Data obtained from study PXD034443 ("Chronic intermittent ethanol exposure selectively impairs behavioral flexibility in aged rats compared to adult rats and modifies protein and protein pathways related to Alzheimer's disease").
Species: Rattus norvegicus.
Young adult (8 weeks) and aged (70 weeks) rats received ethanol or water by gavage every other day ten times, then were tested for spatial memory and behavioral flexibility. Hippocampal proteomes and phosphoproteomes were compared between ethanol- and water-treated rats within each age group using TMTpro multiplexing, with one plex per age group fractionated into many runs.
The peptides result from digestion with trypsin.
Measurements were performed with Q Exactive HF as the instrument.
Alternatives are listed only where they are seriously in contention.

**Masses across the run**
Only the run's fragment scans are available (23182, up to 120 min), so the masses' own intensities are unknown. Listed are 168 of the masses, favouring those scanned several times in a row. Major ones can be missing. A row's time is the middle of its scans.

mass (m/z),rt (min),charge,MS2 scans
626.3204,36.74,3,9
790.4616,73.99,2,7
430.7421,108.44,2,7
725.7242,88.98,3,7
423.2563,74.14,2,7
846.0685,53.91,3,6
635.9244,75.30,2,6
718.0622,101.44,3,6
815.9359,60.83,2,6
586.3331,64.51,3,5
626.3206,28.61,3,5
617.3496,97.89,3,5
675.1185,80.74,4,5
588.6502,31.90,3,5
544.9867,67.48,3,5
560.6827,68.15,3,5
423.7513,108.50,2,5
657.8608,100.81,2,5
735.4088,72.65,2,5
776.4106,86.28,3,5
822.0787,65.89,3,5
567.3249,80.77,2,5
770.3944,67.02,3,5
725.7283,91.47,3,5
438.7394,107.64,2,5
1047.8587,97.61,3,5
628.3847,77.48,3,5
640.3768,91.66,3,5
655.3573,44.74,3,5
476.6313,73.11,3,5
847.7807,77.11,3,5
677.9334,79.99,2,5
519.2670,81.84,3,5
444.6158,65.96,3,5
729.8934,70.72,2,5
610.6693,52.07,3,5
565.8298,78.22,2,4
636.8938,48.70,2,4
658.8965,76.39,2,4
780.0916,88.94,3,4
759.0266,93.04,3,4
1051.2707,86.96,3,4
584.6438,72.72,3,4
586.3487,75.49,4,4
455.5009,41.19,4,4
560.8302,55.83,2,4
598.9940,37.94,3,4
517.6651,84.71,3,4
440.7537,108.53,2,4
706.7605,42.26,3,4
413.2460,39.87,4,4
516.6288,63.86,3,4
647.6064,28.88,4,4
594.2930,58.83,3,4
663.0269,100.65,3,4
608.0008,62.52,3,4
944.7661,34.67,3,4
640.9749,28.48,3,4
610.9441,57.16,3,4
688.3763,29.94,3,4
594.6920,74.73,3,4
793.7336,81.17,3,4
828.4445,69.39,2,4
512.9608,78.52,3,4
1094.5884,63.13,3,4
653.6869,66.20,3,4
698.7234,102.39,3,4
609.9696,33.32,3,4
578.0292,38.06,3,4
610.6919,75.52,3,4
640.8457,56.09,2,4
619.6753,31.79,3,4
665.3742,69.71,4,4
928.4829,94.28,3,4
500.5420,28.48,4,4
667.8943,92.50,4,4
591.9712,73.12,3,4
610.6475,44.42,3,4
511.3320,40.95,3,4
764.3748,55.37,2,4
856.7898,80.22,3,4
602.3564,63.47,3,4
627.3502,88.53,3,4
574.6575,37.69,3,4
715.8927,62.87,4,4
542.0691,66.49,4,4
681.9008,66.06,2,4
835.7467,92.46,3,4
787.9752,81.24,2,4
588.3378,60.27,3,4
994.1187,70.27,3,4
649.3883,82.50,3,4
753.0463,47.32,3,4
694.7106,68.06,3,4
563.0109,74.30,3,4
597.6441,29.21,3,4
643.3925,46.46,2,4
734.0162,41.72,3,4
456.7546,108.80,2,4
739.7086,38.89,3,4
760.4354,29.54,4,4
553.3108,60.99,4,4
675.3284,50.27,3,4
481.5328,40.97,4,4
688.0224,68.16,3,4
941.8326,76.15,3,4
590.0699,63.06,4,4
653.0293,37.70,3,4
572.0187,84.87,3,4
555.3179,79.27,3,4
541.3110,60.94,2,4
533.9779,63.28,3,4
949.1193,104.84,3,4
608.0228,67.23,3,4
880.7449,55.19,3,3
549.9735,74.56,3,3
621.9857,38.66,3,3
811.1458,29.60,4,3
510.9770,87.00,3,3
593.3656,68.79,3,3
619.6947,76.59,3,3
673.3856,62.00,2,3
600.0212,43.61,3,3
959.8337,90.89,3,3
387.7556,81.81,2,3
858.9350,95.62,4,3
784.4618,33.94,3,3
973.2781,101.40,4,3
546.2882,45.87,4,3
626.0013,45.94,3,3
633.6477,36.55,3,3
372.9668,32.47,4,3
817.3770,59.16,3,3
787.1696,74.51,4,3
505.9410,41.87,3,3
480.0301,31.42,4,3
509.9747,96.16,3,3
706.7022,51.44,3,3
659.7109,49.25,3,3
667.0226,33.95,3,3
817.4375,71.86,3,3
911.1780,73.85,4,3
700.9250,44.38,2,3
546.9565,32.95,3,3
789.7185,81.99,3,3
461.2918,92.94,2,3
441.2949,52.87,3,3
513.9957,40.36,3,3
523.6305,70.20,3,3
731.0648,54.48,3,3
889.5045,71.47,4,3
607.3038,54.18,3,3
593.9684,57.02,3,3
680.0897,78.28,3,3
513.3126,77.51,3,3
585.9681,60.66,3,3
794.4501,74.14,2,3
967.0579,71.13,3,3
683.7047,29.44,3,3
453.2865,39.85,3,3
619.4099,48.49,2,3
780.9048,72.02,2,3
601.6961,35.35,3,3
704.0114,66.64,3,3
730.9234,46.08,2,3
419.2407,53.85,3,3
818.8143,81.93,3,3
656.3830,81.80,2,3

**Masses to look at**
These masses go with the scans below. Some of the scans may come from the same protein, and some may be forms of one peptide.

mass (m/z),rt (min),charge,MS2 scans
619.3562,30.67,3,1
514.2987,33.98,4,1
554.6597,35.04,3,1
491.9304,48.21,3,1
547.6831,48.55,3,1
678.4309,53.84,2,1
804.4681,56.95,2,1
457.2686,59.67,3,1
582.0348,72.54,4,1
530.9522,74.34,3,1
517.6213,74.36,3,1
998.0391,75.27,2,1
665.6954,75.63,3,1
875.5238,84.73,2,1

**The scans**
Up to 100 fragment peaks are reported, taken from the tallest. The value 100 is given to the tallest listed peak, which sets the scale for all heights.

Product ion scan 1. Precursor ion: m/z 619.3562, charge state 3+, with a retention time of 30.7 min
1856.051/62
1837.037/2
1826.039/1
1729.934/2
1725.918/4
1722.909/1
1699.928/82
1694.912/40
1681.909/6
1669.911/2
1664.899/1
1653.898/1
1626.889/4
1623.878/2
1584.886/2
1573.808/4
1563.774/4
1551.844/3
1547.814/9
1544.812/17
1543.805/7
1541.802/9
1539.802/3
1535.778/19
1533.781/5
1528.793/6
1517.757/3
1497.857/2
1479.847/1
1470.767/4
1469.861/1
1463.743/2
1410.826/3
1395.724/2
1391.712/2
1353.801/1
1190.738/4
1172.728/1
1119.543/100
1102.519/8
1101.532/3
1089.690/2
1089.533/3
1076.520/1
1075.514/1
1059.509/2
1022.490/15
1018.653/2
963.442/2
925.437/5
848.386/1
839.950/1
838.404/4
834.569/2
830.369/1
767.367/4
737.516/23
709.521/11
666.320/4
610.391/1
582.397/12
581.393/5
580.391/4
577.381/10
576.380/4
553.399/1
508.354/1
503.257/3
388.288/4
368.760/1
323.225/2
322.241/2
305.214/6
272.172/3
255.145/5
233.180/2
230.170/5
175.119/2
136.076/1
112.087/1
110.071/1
Interpretation: [+304.2071]-K[+304.2071]PPSATYGSSPR (99%)
Protein: Brain-enriched guanylate kinase-associated protein (Begain, O88881)
Peak identities:
112.087 Imm-R-NH3
136.076 Imm-Y
175.119 y1
255.145 y2-NH3
272.172 y2
305.214 tag ion
503.257 y5
666.320 y6
709.521 a1
737.516 b1
767.367 y7
834.569 b2
838.404 y8
925.437 y9
1018.653 b4
1022.490 y10
1089.690 b5
1101.532 y11-H2O
1102.519 y11-NH3
1119.543 y11
1172.728 b6-H2O
1190.738 b6
1353.801 b7
1410.826 b8
1469.861 a9
1479.847 b9-H2O
1497.857 b9
1584.886 b10
1664.899 b11-NH3
1856.051 prec

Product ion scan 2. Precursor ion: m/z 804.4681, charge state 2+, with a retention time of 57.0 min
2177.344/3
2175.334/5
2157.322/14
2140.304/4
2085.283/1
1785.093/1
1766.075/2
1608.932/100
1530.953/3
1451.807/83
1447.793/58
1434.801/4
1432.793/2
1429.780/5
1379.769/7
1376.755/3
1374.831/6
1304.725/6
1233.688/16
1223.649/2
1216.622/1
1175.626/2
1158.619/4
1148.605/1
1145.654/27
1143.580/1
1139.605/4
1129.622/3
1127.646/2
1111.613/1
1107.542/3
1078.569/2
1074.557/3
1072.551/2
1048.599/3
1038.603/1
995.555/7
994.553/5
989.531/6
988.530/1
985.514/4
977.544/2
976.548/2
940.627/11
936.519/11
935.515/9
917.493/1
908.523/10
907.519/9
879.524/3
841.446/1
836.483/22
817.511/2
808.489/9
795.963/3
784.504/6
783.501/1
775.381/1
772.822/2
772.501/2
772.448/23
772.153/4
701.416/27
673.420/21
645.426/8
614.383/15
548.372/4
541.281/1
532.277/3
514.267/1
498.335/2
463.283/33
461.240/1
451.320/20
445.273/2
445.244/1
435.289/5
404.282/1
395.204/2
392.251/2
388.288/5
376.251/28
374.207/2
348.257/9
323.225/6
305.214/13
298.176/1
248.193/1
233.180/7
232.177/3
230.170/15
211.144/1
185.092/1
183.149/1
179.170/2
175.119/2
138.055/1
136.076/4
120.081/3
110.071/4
Interpretation: [+304.2071]-ASPLYASYK[+304.2071] (99%)
Protein: Brain-enriched guanylate kinase-associated protein (Begain, O88881)
Peak identities:
136.076 Imm-Y
298.176 internal-SPL
305.214 tag ion
348.257 a1
374.207 internal-PLY
376.251 b1
435.289 a2
445.244 internal-PLYA
445.273 b2-H2O
451.320 y1
461.240 internal-SPLY
463.283 b2
532.277 internal-PLYAS
614.383 y2
645.426 a4
673.420 b4
701.416 y3
772.448 y4
808.489 a5
836.483 b5
879.524 a6
907.519 b6
908.523 b6+i
935.515 y5
976.548 b7-H2O
977.544 b7-H2O+i
994.553 b7
1048.599 y6
1127.646 y7-H2O
1139.605 b8-H2O
1145.654 y7

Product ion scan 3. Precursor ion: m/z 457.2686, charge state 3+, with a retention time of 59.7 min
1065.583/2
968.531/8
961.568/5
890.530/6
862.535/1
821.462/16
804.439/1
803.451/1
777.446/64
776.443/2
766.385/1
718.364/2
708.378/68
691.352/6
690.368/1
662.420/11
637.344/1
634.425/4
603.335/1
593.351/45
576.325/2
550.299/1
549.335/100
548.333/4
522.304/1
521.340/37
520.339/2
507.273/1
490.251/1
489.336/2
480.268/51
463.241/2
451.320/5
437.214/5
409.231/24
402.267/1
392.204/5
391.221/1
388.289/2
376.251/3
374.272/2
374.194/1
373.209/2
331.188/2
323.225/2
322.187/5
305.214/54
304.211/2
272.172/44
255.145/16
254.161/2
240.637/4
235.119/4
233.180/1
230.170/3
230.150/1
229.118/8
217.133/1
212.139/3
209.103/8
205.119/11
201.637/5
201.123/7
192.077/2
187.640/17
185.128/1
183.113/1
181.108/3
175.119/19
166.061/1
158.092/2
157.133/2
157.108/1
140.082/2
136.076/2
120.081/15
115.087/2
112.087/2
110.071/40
Interpretation: [+304.2071]-PFLDLAHPR (99%)
Protein: ATP-binding cassette sub-family D member 3 (Abcd3, P16970)
Peak identities:
110.071 Imm-H
112.087 Imm-R-NH3
120.081 Imm-F
157.108 y1-H2O
157.133 internal-LA-CO
158.092 y1-NH3
175.119 y1
181.108 internal-AH-CO
185.128 internal-LA
201.123 internal-LD-CO
205.119 y3²⁺
209.103 internal-AH
229.118 internal-LD
235.119 internal-HP
240.637 y4²⁺
254.161 y2-H2O
255.145 y2-NH3
272.172 y2
305.214 tag ion
322.187 internal-LAH
374.272 a1
391.221 y3-H2O
392.204 y3-NH3
402.267 b1
409.231 y3
437.214 internal-DLAH
463.241 y4-NH3
480.268 y4
521.340 a2
549.335 b2
576.325 y5-NH3
593.351 y5
634.425 a3
662.420 b3
690.368 y6-H2O
691.352 y6-NH3
708.378 y6
777.446 b4
803.451 y7-H2O
804.439 y7-NH3
821.462 y7
862.535 a5
890.530 b5
961.568 b6
968.531 y8

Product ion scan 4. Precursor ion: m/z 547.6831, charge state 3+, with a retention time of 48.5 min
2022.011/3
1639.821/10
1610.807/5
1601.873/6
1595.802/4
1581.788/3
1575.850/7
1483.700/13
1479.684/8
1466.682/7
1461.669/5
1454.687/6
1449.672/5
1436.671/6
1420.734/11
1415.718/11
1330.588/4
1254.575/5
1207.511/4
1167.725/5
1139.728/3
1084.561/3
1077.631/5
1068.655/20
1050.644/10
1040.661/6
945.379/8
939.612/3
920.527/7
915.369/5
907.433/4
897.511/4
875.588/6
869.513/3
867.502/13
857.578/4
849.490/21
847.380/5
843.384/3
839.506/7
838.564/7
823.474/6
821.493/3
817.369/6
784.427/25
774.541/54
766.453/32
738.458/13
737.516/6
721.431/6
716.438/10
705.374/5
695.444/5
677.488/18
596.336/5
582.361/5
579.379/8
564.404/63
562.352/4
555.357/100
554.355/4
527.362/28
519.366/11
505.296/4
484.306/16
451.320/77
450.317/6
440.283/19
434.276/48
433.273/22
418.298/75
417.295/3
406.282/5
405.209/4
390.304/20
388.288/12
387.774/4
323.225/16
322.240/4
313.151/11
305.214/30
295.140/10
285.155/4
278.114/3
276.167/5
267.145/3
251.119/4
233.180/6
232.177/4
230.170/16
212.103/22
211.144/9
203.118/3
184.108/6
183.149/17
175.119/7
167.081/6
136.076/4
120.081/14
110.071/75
Interpretation: [+304.2071]-IHPNTPIIK[+304.2071] (99%)
Protein: Protein kinase AMP-activated non-catalytic subunit gamma 2 (Prkag2, A0A140UHX4)
Peak identities:
110.071 Imm-H
183.149 internal-PI-CO
184.108 internal-PN-CO
211.144 internal-PI
212.103 internal-PN
295.140 internal-PNT-H2O
305.214 tag ion
313.151 internal-PNT
387.774 y4²⁺
390.304 a1
418.298 b1
451.320 y1
527.362 a2
555.357 b2
564.404 y2
677.488 y3
738.458 a4
766.453 b4
774.541 y4
839.506 a5
849.490 b5-H2O
857.578 y5-H2O
867.502 b5
875.588 y5
1077.631 b7

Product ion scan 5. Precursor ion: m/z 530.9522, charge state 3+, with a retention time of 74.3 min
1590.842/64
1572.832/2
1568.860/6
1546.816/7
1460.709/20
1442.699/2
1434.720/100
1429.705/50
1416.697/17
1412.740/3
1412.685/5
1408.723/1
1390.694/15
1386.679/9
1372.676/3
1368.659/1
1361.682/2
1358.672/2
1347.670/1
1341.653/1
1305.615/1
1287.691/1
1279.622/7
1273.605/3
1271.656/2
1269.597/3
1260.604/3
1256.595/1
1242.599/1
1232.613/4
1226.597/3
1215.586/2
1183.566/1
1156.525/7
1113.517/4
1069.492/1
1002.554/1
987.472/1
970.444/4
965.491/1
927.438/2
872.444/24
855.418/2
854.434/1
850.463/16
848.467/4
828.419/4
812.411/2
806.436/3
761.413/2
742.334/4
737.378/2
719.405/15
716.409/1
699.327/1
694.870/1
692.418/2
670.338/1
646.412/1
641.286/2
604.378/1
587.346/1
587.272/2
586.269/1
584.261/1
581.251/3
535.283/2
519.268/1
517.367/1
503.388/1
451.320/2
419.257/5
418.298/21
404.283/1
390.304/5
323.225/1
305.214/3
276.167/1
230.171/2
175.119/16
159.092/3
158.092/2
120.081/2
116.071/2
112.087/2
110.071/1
Interpretation: [+304.2071]-LWDLTTGTTTR plus a sodium ion in place of a proton (+21.982 Da), site not determined (90%)
Protein: Small ribosomal subunit protein RACK1 (Rack1, P63245)
Peak identities:
112.087 Imm-R-NH3
158.092 y1-NH3
159.092 Imm-W
175.119 y1
276.167 y2
305.214 tag ion
390.304 a1
418.298 b1
535.283 y5
604.378 b2
737.378 y7
850.463 y8
970.444 y9-NH3
987.472 y9
1156.525 y10-NH3
1590.842 prec

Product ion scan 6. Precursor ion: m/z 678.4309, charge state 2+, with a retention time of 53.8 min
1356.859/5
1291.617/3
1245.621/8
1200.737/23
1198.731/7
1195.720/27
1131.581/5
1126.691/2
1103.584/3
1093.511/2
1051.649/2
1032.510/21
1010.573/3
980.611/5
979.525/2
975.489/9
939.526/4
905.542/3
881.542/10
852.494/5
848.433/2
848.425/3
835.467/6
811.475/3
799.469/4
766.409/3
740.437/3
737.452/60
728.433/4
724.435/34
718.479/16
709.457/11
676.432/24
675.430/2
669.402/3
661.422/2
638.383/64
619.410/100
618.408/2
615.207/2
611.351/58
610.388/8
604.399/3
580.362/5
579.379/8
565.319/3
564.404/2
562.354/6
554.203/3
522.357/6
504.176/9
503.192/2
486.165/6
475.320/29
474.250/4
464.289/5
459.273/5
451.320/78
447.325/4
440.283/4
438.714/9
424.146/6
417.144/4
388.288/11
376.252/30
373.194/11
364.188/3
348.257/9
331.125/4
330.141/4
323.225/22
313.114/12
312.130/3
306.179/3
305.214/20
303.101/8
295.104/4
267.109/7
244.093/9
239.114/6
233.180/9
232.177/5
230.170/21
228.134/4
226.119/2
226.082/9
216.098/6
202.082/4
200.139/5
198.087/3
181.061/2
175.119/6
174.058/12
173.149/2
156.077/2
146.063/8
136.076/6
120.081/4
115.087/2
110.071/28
Interpretation: [+304.2071]-AVYVPAK[+304.2071] (99%)
Protein: SH3 and multiple ankyrin repeat domains protein 2 (Shank2, Q9QX74)
Peak identities:
136.076 Imm-Y
305.214 tag ion
348.257 a1
376.252 b1
447.325 a2
451.320 y1
475.320 b2
522.357 y2
610.388 a3
619.410 y3
638.383 b3
709.457 a4
718.479 y4
737.452 b4
881.542 y5
905.542 b6
980.611 y6

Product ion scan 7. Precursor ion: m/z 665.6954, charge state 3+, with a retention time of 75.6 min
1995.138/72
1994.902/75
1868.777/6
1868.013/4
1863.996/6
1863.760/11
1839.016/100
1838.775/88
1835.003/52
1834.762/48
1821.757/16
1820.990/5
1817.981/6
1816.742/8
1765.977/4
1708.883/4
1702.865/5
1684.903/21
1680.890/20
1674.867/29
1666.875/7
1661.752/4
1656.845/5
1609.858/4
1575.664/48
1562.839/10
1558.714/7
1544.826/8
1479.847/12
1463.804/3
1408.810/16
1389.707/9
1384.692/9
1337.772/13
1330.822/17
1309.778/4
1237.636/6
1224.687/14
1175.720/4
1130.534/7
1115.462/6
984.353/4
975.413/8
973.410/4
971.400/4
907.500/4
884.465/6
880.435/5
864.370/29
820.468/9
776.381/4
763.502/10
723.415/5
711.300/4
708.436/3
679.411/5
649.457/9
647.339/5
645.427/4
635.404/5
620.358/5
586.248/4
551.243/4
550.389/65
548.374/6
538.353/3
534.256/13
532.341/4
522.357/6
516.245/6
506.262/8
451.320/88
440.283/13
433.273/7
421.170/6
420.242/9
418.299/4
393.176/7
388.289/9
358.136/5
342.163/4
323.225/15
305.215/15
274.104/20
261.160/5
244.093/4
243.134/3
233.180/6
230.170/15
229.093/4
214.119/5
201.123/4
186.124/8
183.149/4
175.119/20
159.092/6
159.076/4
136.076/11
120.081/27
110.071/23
Interpretation: TGDFLIEVNNENVVK[+304.2071] (99%)
Protein: SH3 and multiple ankyrin repeat domains protein 2 (Shank2, Q9QX74)
Peak identities:
120.081 Imm-F
159.076 b2
274.104 b3
305.215 tag ion
393.176 a4
421.170 b4
451.320 y1
506.262 a5
516.245 b5-H2O
534.256 b5
550.389 y2
647.339 b6
649.457 y3
763.502 y4
776.381 b7

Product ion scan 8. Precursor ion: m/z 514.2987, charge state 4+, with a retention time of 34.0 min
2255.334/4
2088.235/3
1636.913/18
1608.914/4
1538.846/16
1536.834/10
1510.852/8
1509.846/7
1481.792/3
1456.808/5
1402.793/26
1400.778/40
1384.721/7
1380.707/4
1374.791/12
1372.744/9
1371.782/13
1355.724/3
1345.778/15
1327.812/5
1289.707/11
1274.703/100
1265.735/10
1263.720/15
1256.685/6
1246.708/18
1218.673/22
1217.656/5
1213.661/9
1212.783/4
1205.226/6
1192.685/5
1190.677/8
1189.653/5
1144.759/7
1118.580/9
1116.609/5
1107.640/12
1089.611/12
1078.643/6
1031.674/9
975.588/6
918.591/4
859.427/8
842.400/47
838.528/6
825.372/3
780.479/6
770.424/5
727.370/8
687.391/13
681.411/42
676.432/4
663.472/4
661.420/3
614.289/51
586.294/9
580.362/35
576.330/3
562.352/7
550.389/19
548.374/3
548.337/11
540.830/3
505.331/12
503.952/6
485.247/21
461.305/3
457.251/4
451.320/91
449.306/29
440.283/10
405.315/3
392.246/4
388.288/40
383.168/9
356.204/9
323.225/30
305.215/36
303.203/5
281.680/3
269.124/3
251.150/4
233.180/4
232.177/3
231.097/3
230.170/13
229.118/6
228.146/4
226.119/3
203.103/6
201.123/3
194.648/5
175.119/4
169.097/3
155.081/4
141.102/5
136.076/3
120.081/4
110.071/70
Interpretation: RAQEELDK[+304.2071]VTEK[+304.2071] (99%)
Protein: Brain-enriched guanylate kinase-associated protein (Begain, O88881)
Peak identities:
228.146 b2
281.680 y2-H2O²⁺
305.215 tag ion
356.204 b3
451.320 y1
457.251 a4
485.247 b4
562.352 y2-H2O
580.362 y2
586.294 a5
614.289 b5
661.420 internal-LDK[+304.2071]
681.411 y3
687.391 b9²⁺
727.370 b6
780.479 y4
825.372 b7-NH3
842.400 b7
1212.783 y5
1246.708 a8
1256.685 b8-H2O
1274.703 b8
1327.812 y6
1456.808 b10-H2O

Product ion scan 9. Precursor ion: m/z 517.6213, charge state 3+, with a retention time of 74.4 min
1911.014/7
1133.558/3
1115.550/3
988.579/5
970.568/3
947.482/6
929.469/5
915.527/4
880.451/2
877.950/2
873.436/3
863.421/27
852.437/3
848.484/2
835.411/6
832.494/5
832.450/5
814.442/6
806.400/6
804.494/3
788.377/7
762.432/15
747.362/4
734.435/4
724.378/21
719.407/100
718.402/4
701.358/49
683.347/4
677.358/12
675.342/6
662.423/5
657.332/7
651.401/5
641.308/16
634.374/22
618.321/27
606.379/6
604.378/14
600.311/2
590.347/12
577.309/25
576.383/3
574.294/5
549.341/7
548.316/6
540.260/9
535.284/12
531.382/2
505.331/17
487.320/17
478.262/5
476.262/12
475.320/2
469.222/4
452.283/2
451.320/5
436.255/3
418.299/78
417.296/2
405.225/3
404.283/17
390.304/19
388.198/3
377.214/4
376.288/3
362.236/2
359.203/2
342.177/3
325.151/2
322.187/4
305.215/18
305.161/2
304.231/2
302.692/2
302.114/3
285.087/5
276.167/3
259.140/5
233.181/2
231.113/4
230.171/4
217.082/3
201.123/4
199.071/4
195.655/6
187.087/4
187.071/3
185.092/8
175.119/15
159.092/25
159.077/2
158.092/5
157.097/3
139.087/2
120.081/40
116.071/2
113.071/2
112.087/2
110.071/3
Against scan 5, this peptide measures about 39.99 Da lighter. The peaks in common include that scan's b1, b2, y1, y2 and y5. Moved by the same mass: that scan's y9 to 947.482.
Interpretation: [+304.2071]-LWDLTT[-18.0106]GTTTR (90%)
Protein: Small ribosomal subunit protein RACK1 (Rack1, P63245)
Peak identities:
112.087 Imm-R-NH3
157.097 internal-TT[-18.0106]-CO
158.092 y1-NH3
159.077 internal-GT
159.092 Imm-W
175.119 y1
185.092 internal-TT[-18.0106]
259.140 y2-NH3
276.167 y2
302.114 internal-WD
305.215 tag ion
359.203 y3-H2O
377.214 y3
390.304 a1
418.299 b1
478.262 y4
535.284 y5
576.383 a2
600.311 y6-H2O
604.378 b2
618.321 y6
701.358 y7-H2O
719.407 b3
804.494 a4
814.442 y8-H2O
832.450 y8
832.494 b4
915.527 b5-H2O
929.469 y9-H2O
947.482 y9
1115.550 y10-H2O
1133.558 y10

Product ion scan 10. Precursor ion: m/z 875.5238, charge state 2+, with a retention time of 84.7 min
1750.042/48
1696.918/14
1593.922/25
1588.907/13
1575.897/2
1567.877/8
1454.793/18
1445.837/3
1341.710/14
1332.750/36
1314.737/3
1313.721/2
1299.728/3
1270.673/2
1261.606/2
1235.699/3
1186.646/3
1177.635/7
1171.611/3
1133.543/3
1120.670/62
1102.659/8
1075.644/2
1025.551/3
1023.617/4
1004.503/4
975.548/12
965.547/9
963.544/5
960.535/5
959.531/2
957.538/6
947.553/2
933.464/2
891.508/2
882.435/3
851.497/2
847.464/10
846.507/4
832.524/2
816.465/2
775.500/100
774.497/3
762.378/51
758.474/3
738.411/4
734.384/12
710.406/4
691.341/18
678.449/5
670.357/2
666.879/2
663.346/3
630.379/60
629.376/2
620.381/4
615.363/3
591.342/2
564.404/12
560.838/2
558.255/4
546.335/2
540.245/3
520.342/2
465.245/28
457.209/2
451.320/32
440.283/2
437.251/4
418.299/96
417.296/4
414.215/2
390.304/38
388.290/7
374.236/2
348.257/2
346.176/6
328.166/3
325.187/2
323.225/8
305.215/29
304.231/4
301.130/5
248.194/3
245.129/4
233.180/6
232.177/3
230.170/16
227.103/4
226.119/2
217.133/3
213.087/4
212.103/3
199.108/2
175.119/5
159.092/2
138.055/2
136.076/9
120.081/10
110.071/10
Interpretation: [+304.2071]-LPDPFTPNLK[+304.2071] (99%)
Protein: CCR4-NOT transcription complex, subunit 1 (Cnot1, G3V7M0)
Peak identities:
120.081 Imm-F
199.108 internal-TP
212.103 internal-PN
213.087 internal-PD
217.133 internal-PF-CO
245.129 internal-PF
305.215 tag ion
325.187 internal-PNL
328.166 internal-PFT-H2O
346.176 internal-PFT
390.304 a1
418.299 b1
451.320 y1
457.209 internal-PDPF
558.255 internal-PDPFT
560.838 y7²⁺
564.404 y2
630.379 b3
666.879 y9²⁺
670.357 internal-PFTPNL
678.449 y3
758.474 y4-NH3
775.500 y4
947.553 a6
957.538 b6-H2O
975.548 b6
1023.617 y6
1102.659 y7-H2O
1120.670 y7
1186.646 b8
1235.699 y8
1299.728 b9
1314.737 y9-H2O
1332.750 y9
1750.042 prec

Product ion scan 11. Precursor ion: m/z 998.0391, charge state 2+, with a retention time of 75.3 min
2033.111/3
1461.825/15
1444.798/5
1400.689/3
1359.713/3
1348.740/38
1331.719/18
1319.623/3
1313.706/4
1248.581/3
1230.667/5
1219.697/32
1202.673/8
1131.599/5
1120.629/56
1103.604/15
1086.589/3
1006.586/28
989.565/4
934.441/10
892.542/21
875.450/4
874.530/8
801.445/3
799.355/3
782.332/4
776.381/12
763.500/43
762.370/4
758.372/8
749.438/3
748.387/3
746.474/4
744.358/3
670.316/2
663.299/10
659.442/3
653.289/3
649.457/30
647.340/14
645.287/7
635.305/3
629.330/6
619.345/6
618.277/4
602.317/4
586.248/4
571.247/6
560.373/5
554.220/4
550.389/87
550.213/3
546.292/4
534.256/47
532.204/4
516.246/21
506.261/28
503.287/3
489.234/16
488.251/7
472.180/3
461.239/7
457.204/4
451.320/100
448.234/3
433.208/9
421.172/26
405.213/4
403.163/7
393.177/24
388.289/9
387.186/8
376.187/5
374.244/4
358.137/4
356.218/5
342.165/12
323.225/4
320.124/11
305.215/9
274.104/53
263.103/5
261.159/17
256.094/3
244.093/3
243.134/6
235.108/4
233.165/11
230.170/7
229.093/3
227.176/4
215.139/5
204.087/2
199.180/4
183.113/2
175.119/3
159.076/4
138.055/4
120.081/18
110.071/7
The same neutral mass as scan 7, in a different charge state and at about the same time. The peaks in common include scan 7's b4, b5, b6, b7, y1, y2, y3 and y4.
Interpretation: TGDFLIEVNNENVVK[+304.2071] (99%)
Protein: SH3 and multiple ankyrin repeat domains protein 2 (Shank2, Q9QX74)
Peak identities:
120.081 Imm-F
159.076 b2
199.180 internal-LI-CO
215.139 internal-IE-CO
227.176 internal-LI
229.093 internal-NN
233.165 internal-FL-CO
235.108 internal-DF-CO
243.134 internal-IE
244.093 internal-NE
256.094 b3-H2O
261.159 internal-FL
263.103 internal-DF
274.104 b3
305.215 tag ion
320.124 internal-GDF
356.218 internal-LIE
358.137 internal-NNE
374.244 internal-FLI
376.187 internal-DFL
393.177 a4
403.163 b4-H2O
421.172 b4
433.208 internal-GDFL
451.320 y1
457.204 internal-EVNN
472.180 internal-NNEN
503.287 internal-FLIE
506.261 a5
516.246 b5-H2O
534.256 b5
550.389 y2
619.345 a6
629.330 b6-H2O
647.340 b6
649.457 y3
746.474 y4-NH3
748.387 a7
758.372 b7-H2O
763.500 y4
776.381 b7
874.530 y5-H2O
875.450 b8
892.542 y5
989.565 y6-NH3
1006.586 y6
1103.604 y7-NH3
1120.629 y7
1202.673 y8-NH3
1219.697 y8
1331.719 y9-NH3
1348.740 y9
1444.798 y10-NH3
1461.825 y10

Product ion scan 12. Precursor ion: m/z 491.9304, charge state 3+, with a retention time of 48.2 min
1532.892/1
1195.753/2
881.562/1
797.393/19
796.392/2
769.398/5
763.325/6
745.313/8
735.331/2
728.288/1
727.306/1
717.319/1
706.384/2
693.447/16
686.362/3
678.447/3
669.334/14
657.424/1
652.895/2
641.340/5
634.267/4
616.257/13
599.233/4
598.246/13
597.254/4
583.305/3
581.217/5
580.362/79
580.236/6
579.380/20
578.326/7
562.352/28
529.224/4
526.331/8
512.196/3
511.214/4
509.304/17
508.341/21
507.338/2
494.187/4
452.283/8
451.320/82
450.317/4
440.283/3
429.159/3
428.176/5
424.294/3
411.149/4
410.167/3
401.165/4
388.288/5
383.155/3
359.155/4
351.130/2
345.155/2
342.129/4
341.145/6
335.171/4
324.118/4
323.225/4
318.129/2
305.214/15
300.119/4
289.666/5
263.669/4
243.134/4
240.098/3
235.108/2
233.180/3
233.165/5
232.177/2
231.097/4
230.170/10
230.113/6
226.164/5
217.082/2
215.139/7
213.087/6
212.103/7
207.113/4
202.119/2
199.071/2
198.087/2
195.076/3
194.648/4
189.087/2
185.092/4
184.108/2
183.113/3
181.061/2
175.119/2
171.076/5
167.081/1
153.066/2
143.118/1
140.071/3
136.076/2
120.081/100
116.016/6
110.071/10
Interpretation: QTESTSFLEK[+304.2071] (99%)
Protein: Proteasome subunit alpha type-6 (Psma6, P60901)
Peak identities:
120.081 Imm-F
171.076 internal-ST-H2O
189.087 internal-ST
199.071 internal-ES-H2O
202.119 a2
207.113 internal-SF-CO
212.103 b2-H2O
213.087 b2-NH3
215.139 internal-LE-CO
217.082 internal-ES
226.164 y1²⁺
230.113 b2
231.097 internal-TE
235.108 internal-SF
243.134 internal-LE
300.119 internal-TES-H2O
305.214 tag ion
318.129 internal-TES
341.145 b3-H2O
342.129 b3-NH3
359.155 b3
428.176 b4-H2O
429.159 b4-NH3
451.320 y1
529.224 b5-H2O
562.352 y2-H2O
580.362 y2
616.257 b6-H2O
634.267 b6
693.447 y3
763.325 b7-H2O

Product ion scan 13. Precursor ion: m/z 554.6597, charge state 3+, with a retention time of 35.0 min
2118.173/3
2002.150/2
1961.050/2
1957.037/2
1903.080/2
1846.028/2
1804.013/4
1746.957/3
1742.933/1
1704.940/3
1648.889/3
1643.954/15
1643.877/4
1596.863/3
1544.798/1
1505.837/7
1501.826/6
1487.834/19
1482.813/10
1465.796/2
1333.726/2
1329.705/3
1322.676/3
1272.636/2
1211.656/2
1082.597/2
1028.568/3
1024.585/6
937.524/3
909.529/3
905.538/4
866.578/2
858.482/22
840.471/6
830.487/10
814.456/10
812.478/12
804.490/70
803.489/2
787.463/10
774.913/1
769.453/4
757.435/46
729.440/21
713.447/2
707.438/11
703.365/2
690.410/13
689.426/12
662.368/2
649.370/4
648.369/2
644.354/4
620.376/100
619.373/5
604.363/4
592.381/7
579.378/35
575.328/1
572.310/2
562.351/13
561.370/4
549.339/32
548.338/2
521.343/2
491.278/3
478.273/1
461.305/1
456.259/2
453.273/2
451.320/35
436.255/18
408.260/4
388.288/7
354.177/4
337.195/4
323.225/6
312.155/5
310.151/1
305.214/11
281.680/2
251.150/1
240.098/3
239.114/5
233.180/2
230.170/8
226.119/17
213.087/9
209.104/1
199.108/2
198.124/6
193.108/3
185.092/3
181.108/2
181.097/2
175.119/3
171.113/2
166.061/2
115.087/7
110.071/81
Interpretation: [+304.2071]-MLAHTPQQK[+304.2071] (99%)
Protein: CCR4-NOT transcription complex, subunit 1 (Cnot1, G3V7M0)
Peak identities:
110.071 Imm-H
171.113 internal-TP-CO
181.097 internal-TP-H2O
181.108 internal-AH-CO
198.124 internal-PQ-CO
199.108 internal-TP
209.104 internal-AH
226.119 internal-PQ
239.114 internal-HT
281.680 y2-NH3²⁺
305.214 tag ion
310.151 internal-AHT
354.177 internal-PQQ
408.260 a1
436.255 b1
451.320 y1
453.273 y5²⁺
478.273 b6²⁺
521.343 a2
549.339 b2
561.370 y2-H2O
562.351 y2-NH3
579.378 y2
592.381 a3
620.376 b3
689.426 y3-H2O
690.410 y3-NH3
707.438 y3
729.440 a4
757.435 b4
787.463 y4-NH3
804.490 y4
830.487 a5
840.471 b5-H2O
858.482 b5
905.538 y5
937.524 b6-H2O
1024.585 y6-H2O
1211.656 b8

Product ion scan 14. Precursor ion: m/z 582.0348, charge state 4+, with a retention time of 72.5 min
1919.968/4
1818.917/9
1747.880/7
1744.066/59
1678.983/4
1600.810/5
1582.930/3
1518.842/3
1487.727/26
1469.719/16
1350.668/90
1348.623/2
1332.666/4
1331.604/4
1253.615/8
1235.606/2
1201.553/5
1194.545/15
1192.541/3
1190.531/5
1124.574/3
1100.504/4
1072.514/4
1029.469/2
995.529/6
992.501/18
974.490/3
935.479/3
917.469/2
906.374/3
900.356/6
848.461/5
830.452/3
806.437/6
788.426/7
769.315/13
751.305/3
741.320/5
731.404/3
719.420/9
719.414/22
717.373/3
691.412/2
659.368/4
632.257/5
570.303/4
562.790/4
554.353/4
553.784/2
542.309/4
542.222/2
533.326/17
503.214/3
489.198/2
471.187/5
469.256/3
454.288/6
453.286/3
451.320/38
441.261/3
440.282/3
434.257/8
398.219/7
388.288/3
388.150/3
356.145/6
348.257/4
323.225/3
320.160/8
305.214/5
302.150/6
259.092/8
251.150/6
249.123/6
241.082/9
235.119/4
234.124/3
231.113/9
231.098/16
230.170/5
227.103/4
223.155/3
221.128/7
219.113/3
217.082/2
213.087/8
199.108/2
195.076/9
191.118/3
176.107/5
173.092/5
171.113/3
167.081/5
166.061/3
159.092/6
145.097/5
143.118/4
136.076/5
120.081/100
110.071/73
Interpretation: EEFTAFLHPEEFEHMK[+304.2071] (99%)
Protein: Reticulocalbin-1 (Rcn1, D3ZUB0)
Peak identities:
110.071 Imm-H
120.081 Imm-F
145.097 internal-TA-CO
173.092 internal-TA
191.118 internal-AF-CO
199.108 internal-PE-CO
219.113 internal-AF
221.128 internal-FT-CO
223.155 internal-LH-CO
227.103 internal-PE
231.098 a2
231.113 internal-FT-H2O
235.119 internal-HP
241.082 b2-H2O
249.123 internal-FT
251.150 internal-LH
259.092 b2
302.150 internal-FTA-H2O
305.214 tag ion
320.160 internal-FTA
356.145 internal-PEE
388.150 b3-H2O
398.219 internal-FLH
451.320 y1
469.256 internal-AFLH
489.198 b4-H2O
503.214 internal-PEEF
553.784 y6-H2O²⁺
562.790 y6²⁺
632.257 internal-PEEFE
719.420 y3
769.315 internal-PEEFEH
830.452 y4-H2O
848.461 y4
995.529 y5
1072.514 b9
1124.574 y6
1201.553 b10
1235.606 y7-H2O
1253.615 y7
1332.666 y8-H2O
1350.668 y8
1469.719 y9-H2O
1487.727 y9
1600.810 y10
1747.880 y11
1818.917 y12
1919.968 y13

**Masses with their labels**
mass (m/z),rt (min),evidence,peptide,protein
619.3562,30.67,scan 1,[+304.2071]-K[+304.2071]PPSATYGSSPR,Begain
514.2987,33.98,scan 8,RAQEELDK[+304.2071]VTEK[+304.2071],Begain
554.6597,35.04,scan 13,[+304.2071]-MLAHTPQQK[+304.2071],Cnot1
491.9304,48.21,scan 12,QTESTSFLEK[+304.2071],Psma6
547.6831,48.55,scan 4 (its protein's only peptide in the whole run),[+304.2071]-IHPNTPIIK[+304.2071],Prkag2 (rests on one peptide)
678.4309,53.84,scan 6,[+304.2071]-AVYVPAK[+304.2071],Shank2
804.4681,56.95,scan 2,[+304.2071]-ASPLYASYK[+304.2071],Begain
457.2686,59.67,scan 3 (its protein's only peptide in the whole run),[+304.2071]-PFLDLAHPR,Abcd3 (rests on one peptide)
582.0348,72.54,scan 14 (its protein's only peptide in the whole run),EEFTAFLHPEEFEHMK[+304.2071],Rcn1 (rests on one peptide)
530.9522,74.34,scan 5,[+304.2071]-LWDLTTGTTTR with a sodium ion in place of a proton (+21.982 Da); the site is not settled,Rack1
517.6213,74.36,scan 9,[+304.2071]-LWDLTT[-18.0106]GTTTR,Rack1
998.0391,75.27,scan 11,TGDFLIEVNNENVVK[+304.2071],Shank2
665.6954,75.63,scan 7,TGDFLIEVNNENVVK[+304.2071],Shank2
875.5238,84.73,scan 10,[+304.2071]-LPDPFTPNLK[+304.2071],Cnot1

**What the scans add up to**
- Scans 1, 2 and 8: 3 peptides of Brain-enriched guanylate kinase-associated protein (Begain, O88881). These scans cover residues 64-75, 355-366 and 483-491 of its 611 residues.
- Scans 6, 7 and 11: 2 peptides of SH3 and multiple ankyrin repeat domains protein 2 (Shank2, Q9QX74). These scans cover residues 303-317 and 625-631 of its 1474 residues.
- Scans 10 and 13: 2 peptides of CCR4-NOT transcription complex, subunit 1 (Cnot1, G3V7M0). These scans cover residues 2051-2059 and 2142-2151 of its 2376 residues.